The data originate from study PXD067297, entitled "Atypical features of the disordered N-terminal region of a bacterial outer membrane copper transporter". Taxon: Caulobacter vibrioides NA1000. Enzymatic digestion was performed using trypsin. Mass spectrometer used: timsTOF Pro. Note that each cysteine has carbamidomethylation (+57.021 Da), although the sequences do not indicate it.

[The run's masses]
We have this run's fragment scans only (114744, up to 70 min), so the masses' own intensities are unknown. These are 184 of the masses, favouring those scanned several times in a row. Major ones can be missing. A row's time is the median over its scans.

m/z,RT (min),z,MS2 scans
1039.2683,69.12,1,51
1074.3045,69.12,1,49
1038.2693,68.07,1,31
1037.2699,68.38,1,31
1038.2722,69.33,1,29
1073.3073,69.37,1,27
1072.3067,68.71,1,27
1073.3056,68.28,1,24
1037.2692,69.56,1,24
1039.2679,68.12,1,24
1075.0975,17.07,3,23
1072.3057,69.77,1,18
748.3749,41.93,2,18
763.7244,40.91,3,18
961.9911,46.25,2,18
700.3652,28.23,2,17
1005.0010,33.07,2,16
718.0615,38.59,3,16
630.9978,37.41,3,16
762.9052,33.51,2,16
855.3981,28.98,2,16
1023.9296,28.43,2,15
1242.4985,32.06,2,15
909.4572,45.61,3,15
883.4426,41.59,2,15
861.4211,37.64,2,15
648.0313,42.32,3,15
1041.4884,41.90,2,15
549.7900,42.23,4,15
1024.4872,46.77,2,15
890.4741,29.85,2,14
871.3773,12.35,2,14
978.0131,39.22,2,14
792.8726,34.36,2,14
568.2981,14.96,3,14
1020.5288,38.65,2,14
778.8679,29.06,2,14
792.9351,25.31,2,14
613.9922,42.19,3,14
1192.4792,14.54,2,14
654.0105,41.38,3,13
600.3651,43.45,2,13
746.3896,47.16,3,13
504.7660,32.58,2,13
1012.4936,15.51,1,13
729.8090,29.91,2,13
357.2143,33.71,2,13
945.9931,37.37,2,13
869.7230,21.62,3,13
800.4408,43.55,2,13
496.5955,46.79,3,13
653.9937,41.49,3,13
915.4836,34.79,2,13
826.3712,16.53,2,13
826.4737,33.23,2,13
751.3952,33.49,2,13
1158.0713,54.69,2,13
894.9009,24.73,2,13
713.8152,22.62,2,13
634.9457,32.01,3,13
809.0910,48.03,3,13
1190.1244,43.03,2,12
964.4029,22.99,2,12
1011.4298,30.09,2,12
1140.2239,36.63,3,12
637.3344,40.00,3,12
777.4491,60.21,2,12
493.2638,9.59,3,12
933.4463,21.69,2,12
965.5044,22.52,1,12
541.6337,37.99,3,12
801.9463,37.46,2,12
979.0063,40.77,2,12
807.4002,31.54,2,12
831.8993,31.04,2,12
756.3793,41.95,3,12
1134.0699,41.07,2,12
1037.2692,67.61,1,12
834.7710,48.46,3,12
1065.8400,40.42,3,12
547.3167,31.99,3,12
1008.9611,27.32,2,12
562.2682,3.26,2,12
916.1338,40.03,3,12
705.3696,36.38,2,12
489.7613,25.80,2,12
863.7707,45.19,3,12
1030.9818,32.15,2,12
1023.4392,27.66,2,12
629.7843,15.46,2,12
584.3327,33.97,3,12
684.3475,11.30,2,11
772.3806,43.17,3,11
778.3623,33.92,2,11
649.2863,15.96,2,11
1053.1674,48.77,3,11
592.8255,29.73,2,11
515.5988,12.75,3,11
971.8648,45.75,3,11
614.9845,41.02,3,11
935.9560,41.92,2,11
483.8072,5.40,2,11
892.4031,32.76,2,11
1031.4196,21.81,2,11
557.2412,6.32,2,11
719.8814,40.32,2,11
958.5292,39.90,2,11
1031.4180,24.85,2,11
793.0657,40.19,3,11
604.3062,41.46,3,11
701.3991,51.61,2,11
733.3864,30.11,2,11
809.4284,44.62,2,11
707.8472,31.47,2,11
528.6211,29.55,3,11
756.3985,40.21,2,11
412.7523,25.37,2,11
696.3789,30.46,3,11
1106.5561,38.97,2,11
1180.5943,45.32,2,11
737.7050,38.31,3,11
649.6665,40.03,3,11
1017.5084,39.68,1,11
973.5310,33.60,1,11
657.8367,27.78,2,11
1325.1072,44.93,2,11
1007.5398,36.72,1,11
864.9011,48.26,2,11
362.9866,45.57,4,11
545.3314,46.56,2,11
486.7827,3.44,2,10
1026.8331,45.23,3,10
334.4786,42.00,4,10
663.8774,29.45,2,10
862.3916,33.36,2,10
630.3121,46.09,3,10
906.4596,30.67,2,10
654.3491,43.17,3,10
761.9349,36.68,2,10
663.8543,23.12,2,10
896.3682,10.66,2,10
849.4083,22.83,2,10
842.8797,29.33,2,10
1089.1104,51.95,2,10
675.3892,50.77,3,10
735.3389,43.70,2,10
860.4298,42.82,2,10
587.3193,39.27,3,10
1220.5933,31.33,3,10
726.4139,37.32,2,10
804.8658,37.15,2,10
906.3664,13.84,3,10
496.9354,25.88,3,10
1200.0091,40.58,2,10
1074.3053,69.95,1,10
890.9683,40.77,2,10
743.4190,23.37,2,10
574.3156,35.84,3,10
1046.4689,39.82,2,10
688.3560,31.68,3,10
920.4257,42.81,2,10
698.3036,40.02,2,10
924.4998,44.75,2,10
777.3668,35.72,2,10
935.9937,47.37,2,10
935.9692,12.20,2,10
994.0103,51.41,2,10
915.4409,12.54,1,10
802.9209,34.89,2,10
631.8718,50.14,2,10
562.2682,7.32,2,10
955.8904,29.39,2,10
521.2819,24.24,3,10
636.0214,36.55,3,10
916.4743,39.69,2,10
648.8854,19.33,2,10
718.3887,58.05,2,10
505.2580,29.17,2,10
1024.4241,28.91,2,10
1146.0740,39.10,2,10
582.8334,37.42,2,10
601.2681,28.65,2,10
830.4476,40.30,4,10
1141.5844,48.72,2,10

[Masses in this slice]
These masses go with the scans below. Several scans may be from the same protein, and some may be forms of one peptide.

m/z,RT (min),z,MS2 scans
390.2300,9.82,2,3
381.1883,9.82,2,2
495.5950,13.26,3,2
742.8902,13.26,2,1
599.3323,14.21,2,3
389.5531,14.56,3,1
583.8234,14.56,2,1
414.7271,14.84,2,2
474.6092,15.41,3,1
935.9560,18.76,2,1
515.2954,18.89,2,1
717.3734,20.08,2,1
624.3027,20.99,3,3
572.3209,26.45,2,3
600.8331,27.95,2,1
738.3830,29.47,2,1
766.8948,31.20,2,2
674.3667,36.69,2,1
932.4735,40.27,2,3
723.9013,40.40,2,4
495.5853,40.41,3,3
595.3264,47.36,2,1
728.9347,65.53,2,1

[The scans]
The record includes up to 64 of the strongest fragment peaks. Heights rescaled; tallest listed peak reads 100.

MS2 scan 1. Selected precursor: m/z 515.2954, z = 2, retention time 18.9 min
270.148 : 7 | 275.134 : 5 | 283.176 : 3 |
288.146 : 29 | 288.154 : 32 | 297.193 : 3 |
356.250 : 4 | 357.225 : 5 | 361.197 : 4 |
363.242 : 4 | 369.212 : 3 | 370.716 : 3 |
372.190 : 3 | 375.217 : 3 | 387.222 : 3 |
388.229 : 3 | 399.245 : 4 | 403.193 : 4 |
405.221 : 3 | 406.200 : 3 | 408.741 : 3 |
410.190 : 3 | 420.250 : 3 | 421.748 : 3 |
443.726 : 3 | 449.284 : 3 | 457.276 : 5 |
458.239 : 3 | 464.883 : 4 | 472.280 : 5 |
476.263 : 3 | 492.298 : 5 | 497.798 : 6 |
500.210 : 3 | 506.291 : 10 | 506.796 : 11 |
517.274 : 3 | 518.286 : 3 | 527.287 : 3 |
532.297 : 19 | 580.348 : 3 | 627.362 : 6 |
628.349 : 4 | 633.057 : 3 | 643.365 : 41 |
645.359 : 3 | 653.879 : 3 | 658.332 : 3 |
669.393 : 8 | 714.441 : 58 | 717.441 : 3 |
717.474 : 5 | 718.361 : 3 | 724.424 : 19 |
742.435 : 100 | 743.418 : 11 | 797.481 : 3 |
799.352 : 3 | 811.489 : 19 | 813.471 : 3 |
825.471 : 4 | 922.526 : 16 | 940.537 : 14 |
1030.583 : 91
Assignment: GFRPGKVPTA
Estimated probability: 99%
Source protein: Trigger factor (tig, B8GX17)
Peak annotations: y3-H2O at 270.148, internal PGK at 283.176, y3 at 288.154, b3 at 361.197, y4-H2O at 369.212, y4 at 387.222, b8 2+ at 420.250, precursor-H2O 2+ at 506.291, precursor-H2O 2+ M+1 at 506.796, internal PGKVPT at 580.348, b6 at 643.365, y7 at 669.393, a7 at 714.441, b7-H2O at 724.424, b7 at 742.435, b9-H2O at 922.526, b9 at 940.537

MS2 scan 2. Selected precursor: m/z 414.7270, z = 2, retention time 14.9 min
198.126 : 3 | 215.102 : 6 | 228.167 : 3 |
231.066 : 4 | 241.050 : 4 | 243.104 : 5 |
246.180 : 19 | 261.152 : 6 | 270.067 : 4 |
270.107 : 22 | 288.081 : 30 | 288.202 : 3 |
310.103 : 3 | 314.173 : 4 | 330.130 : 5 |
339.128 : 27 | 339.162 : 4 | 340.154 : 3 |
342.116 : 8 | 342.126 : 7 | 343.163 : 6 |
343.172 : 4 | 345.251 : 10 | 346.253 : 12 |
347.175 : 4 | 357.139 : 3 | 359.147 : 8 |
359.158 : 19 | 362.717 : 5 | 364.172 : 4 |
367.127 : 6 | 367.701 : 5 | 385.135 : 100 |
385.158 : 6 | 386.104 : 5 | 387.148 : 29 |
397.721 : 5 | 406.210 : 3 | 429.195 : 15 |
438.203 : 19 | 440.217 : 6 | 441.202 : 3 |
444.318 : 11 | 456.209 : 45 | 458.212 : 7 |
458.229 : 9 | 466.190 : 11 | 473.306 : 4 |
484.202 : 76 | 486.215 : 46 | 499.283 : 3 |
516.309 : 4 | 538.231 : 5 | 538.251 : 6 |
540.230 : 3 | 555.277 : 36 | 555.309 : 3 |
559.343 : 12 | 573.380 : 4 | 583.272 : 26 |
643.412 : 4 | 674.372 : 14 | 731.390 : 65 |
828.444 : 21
Assignment: PGDDVVVK
Estimated probability: 99%
Source protein: Trigger factor (tig, B8GX17)
Peak annotations: internal DV at 215.102, y2 at 246.180, b3 at 270.107, internal GDD at 288.081, internal DDV at 330.130, y3 at 345.251, a4 at 357.139, b4-H2O at 367.127, b4 at 385.135, internal GDDV at 387.148, precursor-NH3 2+ at 406.210, internal DDVV at 429.195, y4 at 444.318, a5 at 456.209, b5-H2O at 466.190, b5 at 484.202, a6 at 555.277, y5 at 559.343, b6 at 583.272, y6 at 674.372, y7 at 731.390, precursor at 828.444

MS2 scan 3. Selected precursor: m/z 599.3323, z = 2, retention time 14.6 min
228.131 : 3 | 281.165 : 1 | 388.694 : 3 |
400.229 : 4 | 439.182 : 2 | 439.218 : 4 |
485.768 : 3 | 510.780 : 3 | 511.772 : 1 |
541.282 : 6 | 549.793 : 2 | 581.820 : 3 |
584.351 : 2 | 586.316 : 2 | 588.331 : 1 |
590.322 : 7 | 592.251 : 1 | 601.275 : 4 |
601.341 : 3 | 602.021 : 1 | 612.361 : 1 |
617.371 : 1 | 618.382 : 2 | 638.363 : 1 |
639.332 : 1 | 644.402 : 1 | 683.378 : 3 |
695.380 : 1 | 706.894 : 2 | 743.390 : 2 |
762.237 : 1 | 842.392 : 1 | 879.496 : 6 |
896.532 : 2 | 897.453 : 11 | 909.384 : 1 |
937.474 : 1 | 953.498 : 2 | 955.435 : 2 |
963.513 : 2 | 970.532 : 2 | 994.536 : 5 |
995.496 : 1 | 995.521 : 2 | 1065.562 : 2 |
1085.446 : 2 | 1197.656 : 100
Assignment: VQEVRAPVDGK
Estimated probability: 99%
Source protein: Trigger factor (tig, B8GX17)
Peak annotations: b2 at 228.131, b4-NH3 at 439.218, y9 2+ at 485.768, y10-NH3 2+ at 541.282, y10 2+ at 549.793, y6 at 586.316, precursor-H2O 2+ at 590.322, b6 at 683.378, b8 at 879.496, y9-NH3 at 953.498, y9 at 970.532, b9 at 994.536, precursor at 1197.656

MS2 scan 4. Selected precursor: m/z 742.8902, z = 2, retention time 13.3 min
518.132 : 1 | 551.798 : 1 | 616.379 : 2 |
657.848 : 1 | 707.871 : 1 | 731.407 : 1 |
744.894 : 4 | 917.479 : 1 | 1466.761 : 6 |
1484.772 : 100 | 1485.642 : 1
Assignment: APVDGKADDELAKR
Estimated probability: 90%
Source protein: Trigger factor (tig, B8GX17)
Peak annotations: y10 2+ at 551.798, y5 at 616.379, y6 at 731.407, y8 at 917.479, precursor at 1484.772

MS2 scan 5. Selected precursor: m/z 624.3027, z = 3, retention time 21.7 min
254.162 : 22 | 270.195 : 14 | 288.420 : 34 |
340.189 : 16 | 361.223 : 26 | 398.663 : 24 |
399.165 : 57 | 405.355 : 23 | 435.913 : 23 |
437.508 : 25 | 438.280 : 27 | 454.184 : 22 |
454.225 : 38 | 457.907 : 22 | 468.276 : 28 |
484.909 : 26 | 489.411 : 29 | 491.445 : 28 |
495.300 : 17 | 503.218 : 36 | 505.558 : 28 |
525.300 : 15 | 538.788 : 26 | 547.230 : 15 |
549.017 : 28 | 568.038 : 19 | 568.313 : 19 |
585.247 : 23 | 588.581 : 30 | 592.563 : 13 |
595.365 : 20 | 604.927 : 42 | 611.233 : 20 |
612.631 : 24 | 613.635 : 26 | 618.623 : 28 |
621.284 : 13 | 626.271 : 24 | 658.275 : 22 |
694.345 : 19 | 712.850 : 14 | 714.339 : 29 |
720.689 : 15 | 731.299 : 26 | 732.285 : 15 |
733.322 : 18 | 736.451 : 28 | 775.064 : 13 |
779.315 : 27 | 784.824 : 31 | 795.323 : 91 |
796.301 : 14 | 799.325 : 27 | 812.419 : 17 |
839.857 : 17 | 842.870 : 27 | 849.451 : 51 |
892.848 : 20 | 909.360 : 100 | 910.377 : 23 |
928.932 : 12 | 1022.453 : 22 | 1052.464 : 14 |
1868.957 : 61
Assignment: LRPAGQPELNPSSDM[Oxidation]DK
Estimated probability: 90%
Source protein: Trigger factor (tig, B8GX17)
Peak annotations: b2 at 270.195, b4 at 438.280, internal PELN at 454.225, b5 at 495.300, y9-NH3 2+ at 503.218, b10 2+ at 538.788, y5 at 611.233, precursor-NH3 3+ at 618.623, y7 at 795.323, b8 at 849.451, y8 at 909.360, y9 at 1022.453

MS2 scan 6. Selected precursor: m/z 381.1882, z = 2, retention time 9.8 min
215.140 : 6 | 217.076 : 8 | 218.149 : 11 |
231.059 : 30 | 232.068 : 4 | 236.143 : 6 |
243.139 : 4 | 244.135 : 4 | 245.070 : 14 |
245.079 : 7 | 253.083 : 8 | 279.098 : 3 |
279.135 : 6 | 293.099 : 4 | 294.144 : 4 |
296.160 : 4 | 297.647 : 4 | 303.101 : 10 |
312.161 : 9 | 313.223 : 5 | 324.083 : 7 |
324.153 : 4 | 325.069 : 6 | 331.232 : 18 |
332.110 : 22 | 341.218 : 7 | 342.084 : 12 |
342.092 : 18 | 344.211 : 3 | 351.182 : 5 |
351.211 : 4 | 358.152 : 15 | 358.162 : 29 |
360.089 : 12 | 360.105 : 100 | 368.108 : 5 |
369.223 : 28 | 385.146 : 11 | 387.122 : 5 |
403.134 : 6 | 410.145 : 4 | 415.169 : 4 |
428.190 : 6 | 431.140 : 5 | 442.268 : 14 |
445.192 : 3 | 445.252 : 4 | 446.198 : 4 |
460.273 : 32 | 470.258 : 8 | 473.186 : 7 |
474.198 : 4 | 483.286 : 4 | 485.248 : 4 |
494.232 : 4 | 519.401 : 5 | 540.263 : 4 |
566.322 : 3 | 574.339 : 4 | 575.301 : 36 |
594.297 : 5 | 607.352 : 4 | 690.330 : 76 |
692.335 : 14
Assignment: ADDELAK
Estimated probability: 99%
Source protein: Trigger factor (tig, B8GX17)
Peak annotations: y2 at 218.149, y3-H2O at 313.223, y3 at 331.232, internal DDE-H2O at 342.092, internal DEL at 358.162, internal DDE at 360.105, b4 at 431.140, y4-H2O at 442.268, y4 at 460.273, internal DDEL at 473.186, y5 at 575.301, y6 at 690.330

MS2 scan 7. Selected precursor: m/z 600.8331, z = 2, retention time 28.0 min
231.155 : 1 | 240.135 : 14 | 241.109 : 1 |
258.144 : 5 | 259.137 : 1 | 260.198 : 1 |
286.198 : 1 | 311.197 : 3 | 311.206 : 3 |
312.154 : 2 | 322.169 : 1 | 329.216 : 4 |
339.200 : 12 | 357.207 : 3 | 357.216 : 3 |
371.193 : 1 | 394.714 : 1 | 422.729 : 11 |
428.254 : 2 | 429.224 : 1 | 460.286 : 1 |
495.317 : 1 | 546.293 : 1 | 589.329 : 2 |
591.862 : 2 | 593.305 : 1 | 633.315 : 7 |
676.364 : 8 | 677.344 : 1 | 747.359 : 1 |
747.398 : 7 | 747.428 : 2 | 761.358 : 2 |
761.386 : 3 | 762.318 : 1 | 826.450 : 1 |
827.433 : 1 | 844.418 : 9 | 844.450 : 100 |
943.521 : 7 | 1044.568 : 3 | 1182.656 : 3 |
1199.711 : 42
Assignment: GVTVPASELATR
Estimated probability: 99%
Source protein: Trigger factor (tig, B8GX17)
Peak annotations: b3-H2O at 240.135, b3 at 258.144, y2-NH3 at 259.137, a4 at 329.216, b4-H2O at 339.200, b4 at 357.216, y8 2+ at 422.729, y4 at 460.286, y5 at 589.329, y6 at 676.364, y7 at 747.398, y8 at 844.450, y9 at 943.521, y10 at 1044.568

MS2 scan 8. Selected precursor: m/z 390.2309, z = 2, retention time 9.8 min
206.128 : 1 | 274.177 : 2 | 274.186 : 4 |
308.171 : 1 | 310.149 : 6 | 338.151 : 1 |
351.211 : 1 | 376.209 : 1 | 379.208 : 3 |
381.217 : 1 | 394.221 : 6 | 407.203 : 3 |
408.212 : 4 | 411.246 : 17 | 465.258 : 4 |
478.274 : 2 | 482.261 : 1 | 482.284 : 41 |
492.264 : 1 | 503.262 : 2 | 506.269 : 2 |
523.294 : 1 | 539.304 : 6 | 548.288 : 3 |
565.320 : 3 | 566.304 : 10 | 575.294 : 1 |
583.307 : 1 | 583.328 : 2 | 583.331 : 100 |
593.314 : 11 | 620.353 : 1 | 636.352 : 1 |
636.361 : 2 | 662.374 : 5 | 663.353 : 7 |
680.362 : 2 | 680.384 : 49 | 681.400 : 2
Assignment: VPTAHVR
Estimated probability: 99%
Source protein: Trigger factor (tig, B8GX17)
Peak annotations: y2 at 274.186, internal AHV at 308.171, internal TAH at 310.149, y3-NH3 at 394.221, internal PTAH at 407.203, y3 at 411.246, y4-NH3 at 465.258, a5 at 478.274, y4 at 482.284, b5 at 506.269, y5-H2O at 565.320, y5-NH3 at 566.304, y5 at 583.331, y6-H2O at 662.374, y6-NH3 at 663.353, y6 at 680.384

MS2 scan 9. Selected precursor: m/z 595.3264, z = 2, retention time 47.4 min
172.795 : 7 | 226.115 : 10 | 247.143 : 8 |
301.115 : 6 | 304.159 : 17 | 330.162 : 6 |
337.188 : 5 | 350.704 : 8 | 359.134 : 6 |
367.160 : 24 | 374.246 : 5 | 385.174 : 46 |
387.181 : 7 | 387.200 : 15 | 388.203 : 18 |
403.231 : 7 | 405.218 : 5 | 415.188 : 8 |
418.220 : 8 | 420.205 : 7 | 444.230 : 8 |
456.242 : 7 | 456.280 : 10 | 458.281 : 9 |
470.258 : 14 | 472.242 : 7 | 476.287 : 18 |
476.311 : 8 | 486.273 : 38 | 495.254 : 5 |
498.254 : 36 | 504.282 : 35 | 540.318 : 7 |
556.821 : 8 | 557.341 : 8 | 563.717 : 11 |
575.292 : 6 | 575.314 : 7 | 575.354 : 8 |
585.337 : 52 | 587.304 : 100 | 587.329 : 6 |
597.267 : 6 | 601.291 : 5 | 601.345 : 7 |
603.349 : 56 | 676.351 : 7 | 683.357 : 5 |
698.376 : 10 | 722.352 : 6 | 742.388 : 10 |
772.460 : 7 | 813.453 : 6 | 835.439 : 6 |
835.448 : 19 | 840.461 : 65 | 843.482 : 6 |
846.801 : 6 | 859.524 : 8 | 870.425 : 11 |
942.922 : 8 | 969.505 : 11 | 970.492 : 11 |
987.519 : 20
Assignment: VFGVTVPASELA
Estimated probability: 85%
Could also be: none of these (confidence 15%)
Source protein: Trigger factor (tig, B8GX17)
Peak annotations: b2 at 247.143, internal PASE at 385.174, b4 at 403.231, y5-H2O at 472.242, a5 at 476.287, b5-H2O at 486.273, internal PASEL at 498.254, b5 at 504.282, a6 at 575.354, b6-H2O at 585.337, y6 at 587.304, b6 at 603.349, b9-H2O at 840.461, b10-H2O at 969.505, b10 at 987.519

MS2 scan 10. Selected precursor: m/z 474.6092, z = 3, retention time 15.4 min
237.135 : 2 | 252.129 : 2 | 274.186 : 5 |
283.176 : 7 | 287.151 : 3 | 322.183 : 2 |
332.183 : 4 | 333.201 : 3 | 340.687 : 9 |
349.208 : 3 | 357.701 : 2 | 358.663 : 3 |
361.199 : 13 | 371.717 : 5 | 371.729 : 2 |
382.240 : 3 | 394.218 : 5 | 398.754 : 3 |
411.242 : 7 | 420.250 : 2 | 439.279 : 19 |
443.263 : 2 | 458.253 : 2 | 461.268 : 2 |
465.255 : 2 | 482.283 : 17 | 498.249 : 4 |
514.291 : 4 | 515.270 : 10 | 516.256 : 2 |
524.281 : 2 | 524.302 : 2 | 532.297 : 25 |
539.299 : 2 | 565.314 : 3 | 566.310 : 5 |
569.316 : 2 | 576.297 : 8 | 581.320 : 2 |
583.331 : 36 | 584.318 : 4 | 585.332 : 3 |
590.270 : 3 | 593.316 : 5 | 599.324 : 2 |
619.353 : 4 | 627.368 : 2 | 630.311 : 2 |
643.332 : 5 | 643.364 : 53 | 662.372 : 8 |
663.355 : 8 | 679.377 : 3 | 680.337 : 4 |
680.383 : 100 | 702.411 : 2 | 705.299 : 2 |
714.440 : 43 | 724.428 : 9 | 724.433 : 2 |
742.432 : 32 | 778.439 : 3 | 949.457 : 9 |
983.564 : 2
Against scan 1, this peptide measures about 392.23 Da heavier. Recurring here: scan 1's b3, b6, b7 and b8 2+. Moved by the same mass: scan 1's y3 to 680.383 (y6 here).
Assignment: GFRPGKVPTAHVR
Estimated probability: 99%
Source protein: Trigger factor (tig, B8GX17)
Peak annotations: internal HV at 237.135, y2 at 274.186, internal PGK at 283.176, b6 2+ at 322.183, y6-NH3 2+ at 332.183, a3 at 333.201, b3 at 361.199, b7 2+ at 371.717, internal PGKV at 382.240, y3-NH3 at 394.218, y3 at 411.242, b8 2+ at 420.250, internal RPGK at 439.279, b4 at 458.253, y4-NH3 at 465.255, y4 at 482.283, b5-NH3 at 498.249, b5 at 515.270, y5-H2O at 565.314, y5-NH3 at 566.310, y5 at 583.331, b6 at 643.364, y6-H2O at 662.372, y6-NH3 at 663.355, y6 at 680.383, a7 at 714.440, b7-H2O at 724.428, b7 at 742.432

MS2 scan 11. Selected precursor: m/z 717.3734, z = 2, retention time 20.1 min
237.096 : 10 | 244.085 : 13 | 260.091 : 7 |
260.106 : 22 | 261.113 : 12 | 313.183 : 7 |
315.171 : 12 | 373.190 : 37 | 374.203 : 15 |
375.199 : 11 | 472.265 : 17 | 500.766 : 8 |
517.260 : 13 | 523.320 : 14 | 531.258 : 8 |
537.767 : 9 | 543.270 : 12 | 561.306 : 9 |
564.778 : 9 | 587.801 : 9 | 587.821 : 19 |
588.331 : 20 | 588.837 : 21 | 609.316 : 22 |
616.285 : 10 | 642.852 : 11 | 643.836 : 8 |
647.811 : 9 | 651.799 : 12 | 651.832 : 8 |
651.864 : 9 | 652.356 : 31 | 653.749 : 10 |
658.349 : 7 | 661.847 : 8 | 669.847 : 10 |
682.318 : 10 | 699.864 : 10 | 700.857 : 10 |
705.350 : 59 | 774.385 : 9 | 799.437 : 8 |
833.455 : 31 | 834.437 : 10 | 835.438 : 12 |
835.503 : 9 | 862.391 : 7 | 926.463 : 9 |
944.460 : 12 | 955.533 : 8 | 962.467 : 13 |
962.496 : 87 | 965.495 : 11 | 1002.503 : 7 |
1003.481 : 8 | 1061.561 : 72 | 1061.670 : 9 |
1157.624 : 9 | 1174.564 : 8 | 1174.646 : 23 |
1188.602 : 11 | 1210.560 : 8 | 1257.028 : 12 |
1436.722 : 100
Assignment: MQIVEKSGEGLSR
Estimated probability: 99%
Source protein: Trigger factor (tig, B8GX17)
Peak annotations: b2 at 260.106, b3 at 373.190, b4 at 472.265, y5 at 561.306, y11 2+ at 587.821, y12-H2O 2+ at 642.852, y12 2+ at 651.864, y7 at 705.350, y8 at 833.455, y9 at 962.496, b9 at 1002.503, y10 at 1061.561, y11-NH3 at 1157.624, y11 at 1174.646

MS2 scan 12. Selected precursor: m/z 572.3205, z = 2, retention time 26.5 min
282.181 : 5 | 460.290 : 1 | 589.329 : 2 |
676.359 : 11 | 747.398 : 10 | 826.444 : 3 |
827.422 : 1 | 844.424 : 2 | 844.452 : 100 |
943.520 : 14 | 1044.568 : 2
Against scan 7, the neutral mass is about 57.03 Da lighter. Recurring here: scan 7's y4, y5, y6, y7, y8, y9 and y10.
Assignment: VTVPASELATR
Estimated probability: 99%
Source protein: Trigger factor (tig, B8GX17)
Peak annotations: b3-H2O at 282.181, y4 at 460.290, y5 at 589.329, y6 at 676.359, y7 at 747.398, y8-H2O at 826.444, y8-NH3 at 827.422, y8 at 844.452, y9 at 943.520, y10 at 1044.568

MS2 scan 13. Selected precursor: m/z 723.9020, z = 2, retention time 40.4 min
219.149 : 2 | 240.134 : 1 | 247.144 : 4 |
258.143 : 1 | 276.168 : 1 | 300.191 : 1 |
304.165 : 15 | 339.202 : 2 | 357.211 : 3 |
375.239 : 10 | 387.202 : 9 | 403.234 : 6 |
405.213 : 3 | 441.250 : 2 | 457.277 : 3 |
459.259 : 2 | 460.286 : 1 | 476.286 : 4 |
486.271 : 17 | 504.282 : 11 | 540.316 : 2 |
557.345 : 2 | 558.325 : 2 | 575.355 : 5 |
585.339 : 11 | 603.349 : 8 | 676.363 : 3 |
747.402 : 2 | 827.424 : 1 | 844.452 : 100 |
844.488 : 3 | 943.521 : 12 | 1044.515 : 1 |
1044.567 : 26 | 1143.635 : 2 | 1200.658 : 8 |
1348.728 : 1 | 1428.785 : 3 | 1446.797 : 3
Against scan 7, the neutral mass is about 246.14 Da heavier. Shared peaks include scan 7's y4, y6, y7, y8, y9 and y10. Moved by the same mass: scan 7's b3 to 504.282 (b5 here), b4 to 603.349 (b6 here).
Assignment: VFGVTVPASELATR
Estimated probability: 99%
Source protein: Trigger factor (tig, B8GX17)
Peak annotations: a2 at 219.149, internal GVT-H2O at 240.134, b2 at 247.144, internal GVT at 258.143, y2 at 276.168, internal VTV at 300.191, b3 at 304.165, internal GVTV at 357.211, a4 at 375.239, b4 at 403.234, internal FGVT at 405.213, y4 at 460.286, a5 at 476.286, b5-H2O at 486.271, b5 at 504.282, a6 at 575.355, b6-H2O at 585.339, b6 at 603.349, y6 at 676.363, y7 at 747.402, y8-NH3 at 827.424, y8 at 844.452, y9 at 943.521, y10 at 1044.567, y11 at 1143.635, y12 at 1200.658, precursor at 1446.797

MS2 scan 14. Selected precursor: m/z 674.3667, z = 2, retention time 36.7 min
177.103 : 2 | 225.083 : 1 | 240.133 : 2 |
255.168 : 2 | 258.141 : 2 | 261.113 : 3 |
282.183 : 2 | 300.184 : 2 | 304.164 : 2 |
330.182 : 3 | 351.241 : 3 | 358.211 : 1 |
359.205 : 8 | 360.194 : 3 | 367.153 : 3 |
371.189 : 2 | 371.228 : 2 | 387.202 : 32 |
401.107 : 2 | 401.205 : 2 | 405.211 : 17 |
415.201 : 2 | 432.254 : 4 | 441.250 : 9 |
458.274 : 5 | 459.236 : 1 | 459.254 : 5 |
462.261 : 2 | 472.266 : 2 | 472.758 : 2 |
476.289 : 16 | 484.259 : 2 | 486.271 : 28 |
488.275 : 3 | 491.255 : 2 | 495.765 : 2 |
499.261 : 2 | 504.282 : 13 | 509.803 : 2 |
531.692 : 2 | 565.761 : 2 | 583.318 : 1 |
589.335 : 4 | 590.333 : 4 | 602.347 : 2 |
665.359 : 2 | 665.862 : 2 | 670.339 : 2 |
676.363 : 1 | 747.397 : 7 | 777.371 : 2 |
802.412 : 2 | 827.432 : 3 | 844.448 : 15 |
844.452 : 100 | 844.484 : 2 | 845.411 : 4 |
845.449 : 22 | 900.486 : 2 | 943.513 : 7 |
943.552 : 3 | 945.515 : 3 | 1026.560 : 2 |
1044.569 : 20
Against scan 13, the neutral mass is about 99.07 Da lighter. Recurring here: scan 13's y6, y7, y8, y9 and y10. Moved by the same mass: that scan's b4 to 304.164 (b3 here), b5 to 405.211 (b4 here), b6 to 504.282 (b5 here).
Assignment: FGVTVPASELATR
Estimated probability: 99%
Source protein: Trigger factor (tig, B8GX17)
Peak annotations: a2 at 177.103, b3 at 304.164, y3-NH3 at 330.182, b4-H2O at 387.202, internal ASEL at 401.205, b4 at 405.211, y9 2+ at 472.266, a5 at 476.289, b5-H2O at 486.271, b5 at 504.282, b6-H2O at 583.318, y5 at 589.335, precursor-H2O 2+ at 665.359, precursor-NH3 2+ at 665.862, y6 at 676.363, y7 at 747.397, y8-NH3 at 827.432, y8 at 844.452, y8 M+1 at 845.449, y9 at 943.513, y10-H2O at 1026.560, y10 at 1044.569

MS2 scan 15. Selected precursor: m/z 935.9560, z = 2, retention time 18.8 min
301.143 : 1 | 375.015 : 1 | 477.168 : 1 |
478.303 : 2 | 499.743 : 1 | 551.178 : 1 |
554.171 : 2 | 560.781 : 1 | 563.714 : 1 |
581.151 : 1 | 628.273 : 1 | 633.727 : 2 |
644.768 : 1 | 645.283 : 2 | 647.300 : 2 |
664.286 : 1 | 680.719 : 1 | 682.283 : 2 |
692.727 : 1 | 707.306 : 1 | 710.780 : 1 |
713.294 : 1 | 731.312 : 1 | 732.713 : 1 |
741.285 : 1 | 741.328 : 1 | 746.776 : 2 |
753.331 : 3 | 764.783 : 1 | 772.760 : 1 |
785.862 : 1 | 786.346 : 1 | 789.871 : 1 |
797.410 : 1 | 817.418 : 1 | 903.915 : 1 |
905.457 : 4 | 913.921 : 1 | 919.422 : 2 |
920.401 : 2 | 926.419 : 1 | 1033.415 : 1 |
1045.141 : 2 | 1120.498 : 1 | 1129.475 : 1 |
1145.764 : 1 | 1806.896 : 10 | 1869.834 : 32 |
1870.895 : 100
Assignment: LRPAGQPELNPSSDM[Oxidation]DK
Estimated probability: 60%
Could also be: none of these (confidence 40%)
Source protein: Trigger factor (tig, B8GX17), if the peptide is right
Peak annotations: precursor at 1870.895

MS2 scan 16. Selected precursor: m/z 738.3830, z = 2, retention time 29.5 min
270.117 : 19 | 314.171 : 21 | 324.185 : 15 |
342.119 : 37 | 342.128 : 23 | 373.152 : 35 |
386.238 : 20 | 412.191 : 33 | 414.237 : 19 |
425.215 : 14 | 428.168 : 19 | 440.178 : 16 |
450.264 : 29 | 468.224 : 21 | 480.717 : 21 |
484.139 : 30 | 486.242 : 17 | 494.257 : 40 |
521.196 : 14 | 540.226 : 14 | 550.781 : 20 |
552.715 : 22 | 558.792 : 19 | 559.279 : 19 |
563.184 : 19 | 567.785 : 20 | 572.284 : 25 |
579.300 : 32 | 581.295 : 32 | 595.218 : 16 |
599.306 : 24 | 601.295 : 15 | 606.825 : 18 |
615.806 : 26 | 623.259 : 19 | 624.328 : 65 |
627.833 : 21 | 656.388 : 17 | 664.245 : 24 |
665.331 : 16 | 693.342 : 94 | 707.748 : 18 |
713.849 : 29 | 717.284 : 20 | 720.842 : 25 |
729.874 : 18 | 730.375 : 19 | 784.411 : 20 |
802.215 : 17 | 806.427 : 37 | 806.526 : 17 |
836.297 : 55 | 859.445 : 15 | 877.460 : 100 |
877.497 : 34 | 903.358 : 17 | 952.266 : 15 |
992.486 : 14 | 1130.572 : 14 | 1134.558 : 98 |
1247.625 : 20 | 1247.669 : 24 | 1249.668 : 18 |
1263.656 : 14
Assignment: EVIEQALNETTTK
Estimated probability: 99%
Source protein: Trigger factor (tig, B8GX17)
Peak annotations: y4 at 450.264, y9-H2O 2+ at 494.257, y10-NH3 2+ at 559.279, y10 2+ at 567.785, y5 at 579.300, b5-H2O at 581.295, b5 at 599.306, y11-NH3 2+ at 615.806, y11 2+ at 624.328, y6 at 693.342, precursor-NH3 2+ at 729.874, precursor-NH3 2+ M+1 at 730.375, y7 at 806.427, y8-H2O at 859.445, y8 at 877.460, y10 at 1134.558, y11 at 1247.669

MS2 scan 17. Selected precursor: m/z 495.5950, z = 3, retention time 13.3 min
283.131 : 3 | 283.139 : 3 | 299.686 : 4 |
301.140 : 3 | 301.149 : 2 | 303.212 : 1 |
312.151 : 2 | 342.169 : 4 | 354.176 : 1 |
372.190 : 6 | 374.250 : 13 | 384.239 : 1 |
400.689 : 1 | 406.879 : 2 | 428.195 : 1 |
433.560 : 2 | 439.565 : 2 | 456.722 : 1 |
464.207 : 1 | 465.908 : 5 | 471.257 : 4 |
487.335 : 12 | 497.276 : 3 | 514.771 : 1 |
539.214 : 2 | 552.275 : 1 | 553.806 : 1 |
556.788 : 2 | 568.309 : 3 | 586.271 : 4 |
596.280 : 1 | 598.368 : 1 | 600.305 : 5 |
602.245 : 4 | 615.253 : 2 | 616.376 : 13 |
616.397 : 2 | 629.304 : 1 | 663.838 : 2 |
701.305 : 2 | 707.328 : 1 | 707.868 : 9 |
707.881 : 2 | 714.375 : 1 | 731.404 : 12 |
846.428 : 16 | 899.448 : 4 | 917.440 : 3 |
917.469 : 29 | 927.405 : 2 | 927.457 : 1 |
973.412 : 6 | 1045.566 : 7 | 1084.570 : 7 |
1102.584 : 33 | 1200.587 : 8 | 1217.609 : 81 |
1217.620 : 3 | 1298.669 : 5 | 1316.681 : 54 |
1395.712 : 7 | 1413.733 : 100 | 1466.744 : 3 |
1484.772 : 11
Same neutral mass as scan 4, at another charge and at about the same time. Shared peaks include that scan's y5, y6 and y8.
Assignment: APVDGKADDELAKR
Estimated probability: 99%
Source protein: Trigger factor (tig, B8GX17)
Peak annotations: y5-H2O 2+ at 299.686, internal DGK at 301.149, y2 at 303.212, internal DGKA at 372.190, y3 at 374.250, y12 3+ at 439.565, y4 at 487.335, y9-NH3 2+ at 514.771, b6 at 568.309, y5-H2O at 598.368, y11-H2O 2+ at 600.305, y5 at 616.376, y6-NH3 at 714.375, y6 at 731.404, y7 at 846.428, y8 at 917.469, y9 at 1045.566, y10-H2O at 1084.570, y10 at 1102.584, y11-NH3 at 1200.587, y11 at 1217.609, y12-H2O at 1298.669, y12 at 1316.681, y13-H2O at 1395.712, y13 at 1413.733, precursor at 1484.772

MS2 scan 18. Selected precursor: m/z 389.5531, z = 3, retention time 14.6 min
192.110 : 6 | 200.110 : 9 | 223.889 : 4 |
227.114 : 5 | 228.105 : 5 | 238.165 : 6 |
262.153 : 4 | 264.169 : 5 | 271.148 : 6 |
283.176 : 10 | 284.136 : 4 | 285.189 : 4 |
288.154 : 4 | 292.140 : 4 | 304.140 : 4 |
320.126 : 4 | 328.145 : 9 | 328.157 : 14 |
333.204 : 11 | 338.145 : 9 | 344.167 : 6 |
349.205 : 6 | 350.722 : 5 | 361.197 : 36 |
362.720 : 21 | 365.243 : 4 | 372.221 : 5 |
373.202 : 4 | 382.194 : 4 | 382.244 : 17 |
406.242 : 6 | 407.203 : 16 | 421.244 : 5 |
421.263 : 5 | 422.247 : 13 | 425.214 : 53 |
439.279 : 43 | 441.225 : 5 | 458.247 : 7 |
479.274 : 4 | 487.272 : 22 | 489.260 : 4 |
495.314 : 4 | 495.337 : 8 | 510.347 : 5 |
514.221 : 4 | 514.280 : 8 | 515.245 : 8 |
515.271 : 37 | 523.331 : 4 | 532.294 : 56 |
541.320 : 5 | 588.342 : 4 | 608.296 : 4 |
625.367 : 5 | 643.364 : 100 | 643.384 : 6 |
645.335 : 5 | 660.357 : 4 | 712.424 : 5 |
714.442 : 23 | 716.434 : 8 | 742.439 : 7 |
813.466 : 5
Compared with scan 1, the neutral mass is about 137.06 Da heavier. Shared peaks include scan 1's b3, b6 and b7. Moved by the same mass: that scan's y3 to 425.214 (y4 here).
Assignment: GFRPGKVPTAH
Estimated probability: 99%
Source protein: Trigger factor (tig, B8GX17)
Peak annotations: y2 at 227.114, internal PGK at 283.176, internal GKV at 285.189, y3 at 328.157, a3 at 333.204, b3-NH3 at 344.167, b3 at 361.197, b7-H2O 2+ at 362.720, internal PGKV at 382.244, y4-H2O at 407.203, y4 at 425.214, internal RPGK at 439.279, b4-NH3 at 441.225, b4 at 458.247, b5 at 515.271, b6 at 643.364, a7 at 714.442, b7 at 742.439

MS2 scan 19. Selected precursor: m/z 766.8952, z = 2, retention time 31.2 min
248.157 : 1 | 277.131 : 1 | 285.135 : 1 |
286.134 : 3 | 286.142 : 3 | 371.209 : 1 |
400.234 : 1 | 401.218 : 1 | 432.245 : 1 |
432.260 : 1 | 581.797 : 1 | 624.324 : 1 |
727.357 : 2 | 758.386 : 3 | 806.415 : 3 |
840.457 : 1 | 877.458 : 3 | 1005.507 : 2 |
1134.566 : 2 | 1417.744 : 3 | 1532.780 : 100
Relative to scan 16, this peptide measures about 57.02 Da heavier. Recurring here: scan 16's y7, y8, y10 and y11 2+.
Assignment: GEVIEQALNETTTK
Estimated probability: 99%
Source protein: Trigger factor (tig, B8GX17)
Peak annotations: y2 at 248.157, b3 at 286.142, y4-H2O at 432.245, y11 2+ at 624.324, b7 at 727.357, precursor-NH3 2+ at 758.386, y7 at 806.415, b8 at 840.457, y8 at 877.458, y9 at 1005.507, y10 at 1134.566, precursor at 1532.780

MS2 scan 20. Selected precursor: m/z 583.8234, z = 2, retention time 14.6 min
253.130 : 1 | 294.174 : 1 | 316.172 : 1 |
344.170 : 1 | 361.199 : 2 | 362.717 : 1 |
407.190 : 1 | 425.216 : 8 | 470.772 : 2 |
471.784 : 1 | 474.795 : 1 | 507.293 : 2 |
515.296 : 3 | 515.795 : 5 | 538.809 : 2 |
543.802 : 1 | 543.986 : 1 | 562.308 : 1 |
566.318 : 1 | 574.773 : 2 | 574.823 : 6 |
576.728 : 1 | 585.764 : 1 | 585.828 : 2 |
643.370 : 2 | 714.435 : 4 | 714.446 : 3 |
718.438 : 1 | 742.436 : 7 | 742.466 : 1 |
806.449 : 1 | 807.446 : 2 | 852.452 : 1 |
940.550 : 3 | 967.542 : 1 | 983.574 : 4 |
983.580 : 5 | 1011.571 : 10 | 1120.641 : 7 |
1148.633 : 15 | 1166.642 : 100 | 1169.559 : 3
The same neutral mass as scan 18, in a different charge state and at about the same time. Shared peaks include scan 18's b3, b6, b7 and y4.
Assignment: GFRPGKVPTAH
Estimated probability: 99%
Source protein: Trigger factor (tig, B8GX17)
Peak annotations: b3-NH3 at 344.170, b3 at 361.199, b7-H2O 2+ at 362.717, y4 at 425.216, b9 2+ at 470.772, precursor-H2O 2+ at 574.823, b6 at 643.370, a7 at 714.446, b7 at 742.436, y8 at 806.449, b9 at 940.550, a10 at 983.580, b10 at 1011.571, precursor at 1166.642

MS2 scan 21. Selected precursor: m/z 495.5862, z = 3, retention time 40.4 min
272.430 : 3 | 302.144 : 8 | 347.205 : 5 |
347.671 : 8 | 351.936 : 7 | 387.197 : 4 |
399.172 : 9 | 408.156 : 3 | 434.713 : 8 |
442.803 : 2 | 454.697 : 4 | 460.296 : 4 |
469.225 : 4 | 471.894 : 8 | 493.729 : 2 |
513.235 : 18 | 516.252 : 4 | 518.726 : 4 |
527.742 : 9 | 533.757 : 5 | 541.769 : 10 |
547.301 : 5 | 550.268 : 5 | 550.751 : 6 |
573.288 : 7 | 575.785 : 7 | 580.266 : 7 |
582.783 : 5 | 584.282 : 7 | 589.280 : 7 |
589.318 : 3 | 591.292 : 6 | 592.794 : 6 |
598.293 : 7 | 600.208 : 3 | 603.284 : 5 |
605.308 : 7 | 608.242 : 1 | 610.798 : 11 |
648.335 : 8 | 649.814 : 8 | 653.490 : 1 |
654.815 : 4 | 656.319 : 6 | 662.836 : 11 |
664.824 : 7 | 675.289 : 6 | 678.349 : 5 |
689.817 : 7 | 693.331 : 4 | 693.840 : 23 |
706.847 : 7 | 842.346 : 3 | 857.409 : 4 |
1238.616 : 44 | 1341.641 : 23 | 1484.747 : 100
Assignment: VFGVTVPASELATR with a calcium ion in place of two protons (+37.947 Da); the site is not settled
Estimated probability: 35%
Could also be: none of these (confidence 65%)
Source protein: Trigger factor (tig, B8GX17), if the peptide is right
Peak annotations: y3 at 347.205, y4 at 460.296, y10 2+ at 541.769, y11-NH3 2+ at 582.783, y11 2+ at 591.292, y12-H2O 2+ at 610.798, y13 2+ at 693.331, y12 at 1238.616, precursor at 1484.747

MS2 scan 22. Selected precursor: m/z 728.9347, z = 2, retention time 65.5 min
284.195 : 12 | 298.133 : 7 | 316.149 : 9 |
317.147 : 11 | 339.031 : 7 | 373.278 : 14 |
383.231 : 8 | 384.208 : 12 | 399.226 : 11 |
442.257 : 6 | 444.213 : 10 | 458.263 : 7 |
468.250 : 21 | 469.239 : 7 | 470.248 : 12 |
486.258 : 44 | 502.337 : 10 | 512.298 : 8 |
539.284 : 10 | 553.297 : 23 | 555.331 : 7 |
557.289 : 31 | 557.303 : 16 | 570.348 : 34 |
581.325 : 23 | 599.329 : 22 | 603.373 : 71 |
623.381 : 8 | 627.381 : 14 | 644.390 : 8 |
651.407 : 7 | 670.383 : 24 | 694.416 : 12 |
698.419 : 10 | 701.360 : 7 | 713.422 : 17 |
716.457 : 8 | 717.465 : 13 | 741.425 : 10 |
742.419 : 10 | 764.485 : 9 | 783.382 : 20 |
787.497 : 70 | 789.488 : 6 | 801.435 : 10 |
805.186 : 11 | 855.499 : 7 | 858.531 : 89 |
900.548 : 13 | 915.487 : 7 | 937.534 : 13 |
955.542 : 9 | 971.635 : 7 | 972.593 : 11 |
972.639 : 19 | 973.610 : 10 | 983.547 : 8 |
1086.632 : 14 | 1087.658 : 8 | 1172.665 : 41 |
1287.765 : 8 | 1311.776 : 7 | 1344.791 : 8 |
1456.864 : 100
Assignment: LGLSDLAALTELLK
Estimated probability: 99%
Source protein: Trigger factor (tig, B8GX17)
Peak annotations: b3 at 284.195, internal LSD at 316.149, y3 at 373.278, a5 at 458.263, b5-H2O at 468.250, b5 at 486.258, b6-H2O at 581.325, b6 at 599.329, y5 at 603.373, b7 at 670.383, a8 at 713.422, y6 at 716.457, b8 at 741.425, y7 at 787.497, y8 at 858.531, b10-H2O at 937.534, b10 at 955.542, y10 at 1086.632, precursor at 1456.864

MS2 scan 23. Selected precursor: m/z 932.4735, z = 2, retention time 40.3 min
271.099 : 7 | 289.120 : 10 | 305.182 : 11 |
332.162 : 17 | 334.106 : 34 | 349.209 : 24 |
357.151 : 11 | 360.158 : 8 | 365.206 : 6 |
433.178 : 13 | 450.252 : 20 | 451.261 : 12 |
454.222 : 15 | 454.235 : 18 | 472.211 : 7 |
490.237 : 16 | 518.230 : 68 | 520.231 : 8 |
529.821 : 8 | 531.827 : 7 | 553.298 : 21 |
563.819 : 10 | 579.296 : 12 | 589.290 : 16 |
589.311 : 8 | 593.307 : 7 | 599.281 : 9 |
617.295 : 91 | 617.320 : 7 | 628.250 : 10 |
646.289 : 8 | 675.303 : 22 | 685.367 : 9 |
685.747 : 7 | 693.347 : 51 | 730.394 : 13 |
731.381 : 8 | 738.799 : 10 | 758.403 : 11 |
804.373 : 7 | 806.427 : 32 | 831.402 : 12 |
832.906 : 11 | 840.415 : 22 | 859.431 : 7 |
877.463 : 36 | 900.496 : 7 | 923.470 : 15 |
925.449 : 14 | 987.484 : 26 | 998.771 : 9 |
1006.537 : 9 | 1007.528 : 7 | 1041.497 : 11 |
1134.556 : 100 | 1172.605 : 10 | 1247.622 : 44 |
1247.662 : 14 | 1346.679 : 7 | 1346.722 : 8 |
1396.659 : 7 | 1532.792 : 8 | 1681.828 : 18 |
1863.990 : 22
Relative to scan 19, this peptide measures about 331.16 Da heavier. The peaks in common include that scan's y7, y8 and y10. Moved by the same mass: scan 19's b3 to 617.295 (b6 here).
Assignment: ALM[Oxidation]GEVIEQALNETTTK
Estimated probability: 99%
Source protein: Trigger factor (tig, B8GX17)
Peak annotations: b3 at 332.162, internal M[Oxidation]GE at 334.106, y3 at 349.209, internal M[Oxidation]GEV at 433.178, y4 at 450.252, a5 at 490.237, b5 at 518.230, b6-CH4SO at 553.298, y5 at 579.296, b6-H2O at 599.281, b6 at 617.295, y6 at 693.347, b7 at 730.394, y7 at 806.427, y15-H2O 2+ at 831.402, y15 2+ at 840.415, b8 at 859.431, y8 at 877.463, precursor-H2O 2+ at 923.470, b9 at 987.484, b10-NH3 at 1041.497, y10 at 1134.556, y11 at 1247.662, y12 at 1346.722, b13-H2O at 1396.659, y14 at 1532.792

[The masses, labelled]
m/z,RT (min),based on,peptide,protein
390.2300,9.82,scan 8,VPTAHVR,tig
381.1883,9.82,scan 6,ADDELAK,tig
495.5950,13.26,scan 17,APVDGKADDELAKR,tig
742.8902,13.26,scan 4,APVDGKADDELAKR,tig
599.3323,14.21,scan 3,VQEVRAPVDGK,tig
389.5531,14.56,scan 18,GFRPGKVPTAH,tig
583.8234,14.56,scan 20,GFRPGKVPTAH,tig
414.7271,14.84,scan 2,PGDDVVVK,tig
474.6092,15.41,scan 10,GFRPGKVPTAHVR,tig
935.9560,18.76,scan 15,LRPAGQPELNPSSDM[Oxidation]DK (uncertain),"tig, if the peptide is right"
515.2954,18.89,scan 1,GFRPGKVPTA,tig
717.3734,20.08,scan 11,MQIVEKSGEGLSR,tig
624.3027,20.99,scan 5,LRPAGQPELNPSSDM[Oxidation]DK,tig
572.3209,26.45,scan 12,VTVPASELATR,tig
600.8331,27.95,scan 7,GVTVPASELATR,tig
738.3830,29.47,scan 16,EVIEQALNETTTK,tig
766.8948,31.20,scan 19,GEVIEQALNETTTK,tig
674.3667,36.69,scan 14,FGVTVPASELATR,tig
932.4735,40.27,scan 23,ALM[Oxidation]GEVIEQALNETTTK,tig
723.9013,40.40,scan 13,VFGVTVPASELATR,tig
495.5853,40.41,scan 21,VFGVTVPASELATR with a calcium ion in place of two protons (+37.947 Da); the site is not settled (only a guess),"tig, if the peptide is right"
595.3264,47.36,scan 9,VFGVTVPASELA,tig
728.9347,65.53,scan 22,LGLSDLAALTELLK,tig

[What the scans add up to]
- Scans 1, 2, 3, 4, 5, 6, 7, 8, 9, 10, 11, 12, 13, 14, 16, 17, 18, 19, 20, 22 and 23: 19 peptides of Trigger factor (tig, B8GX17). These scans cover residues 1-27, 43-55, 61-77, 84-100, 215-222 and 245-277 of its 452 residues. Scans 15 and 21 may belong here too.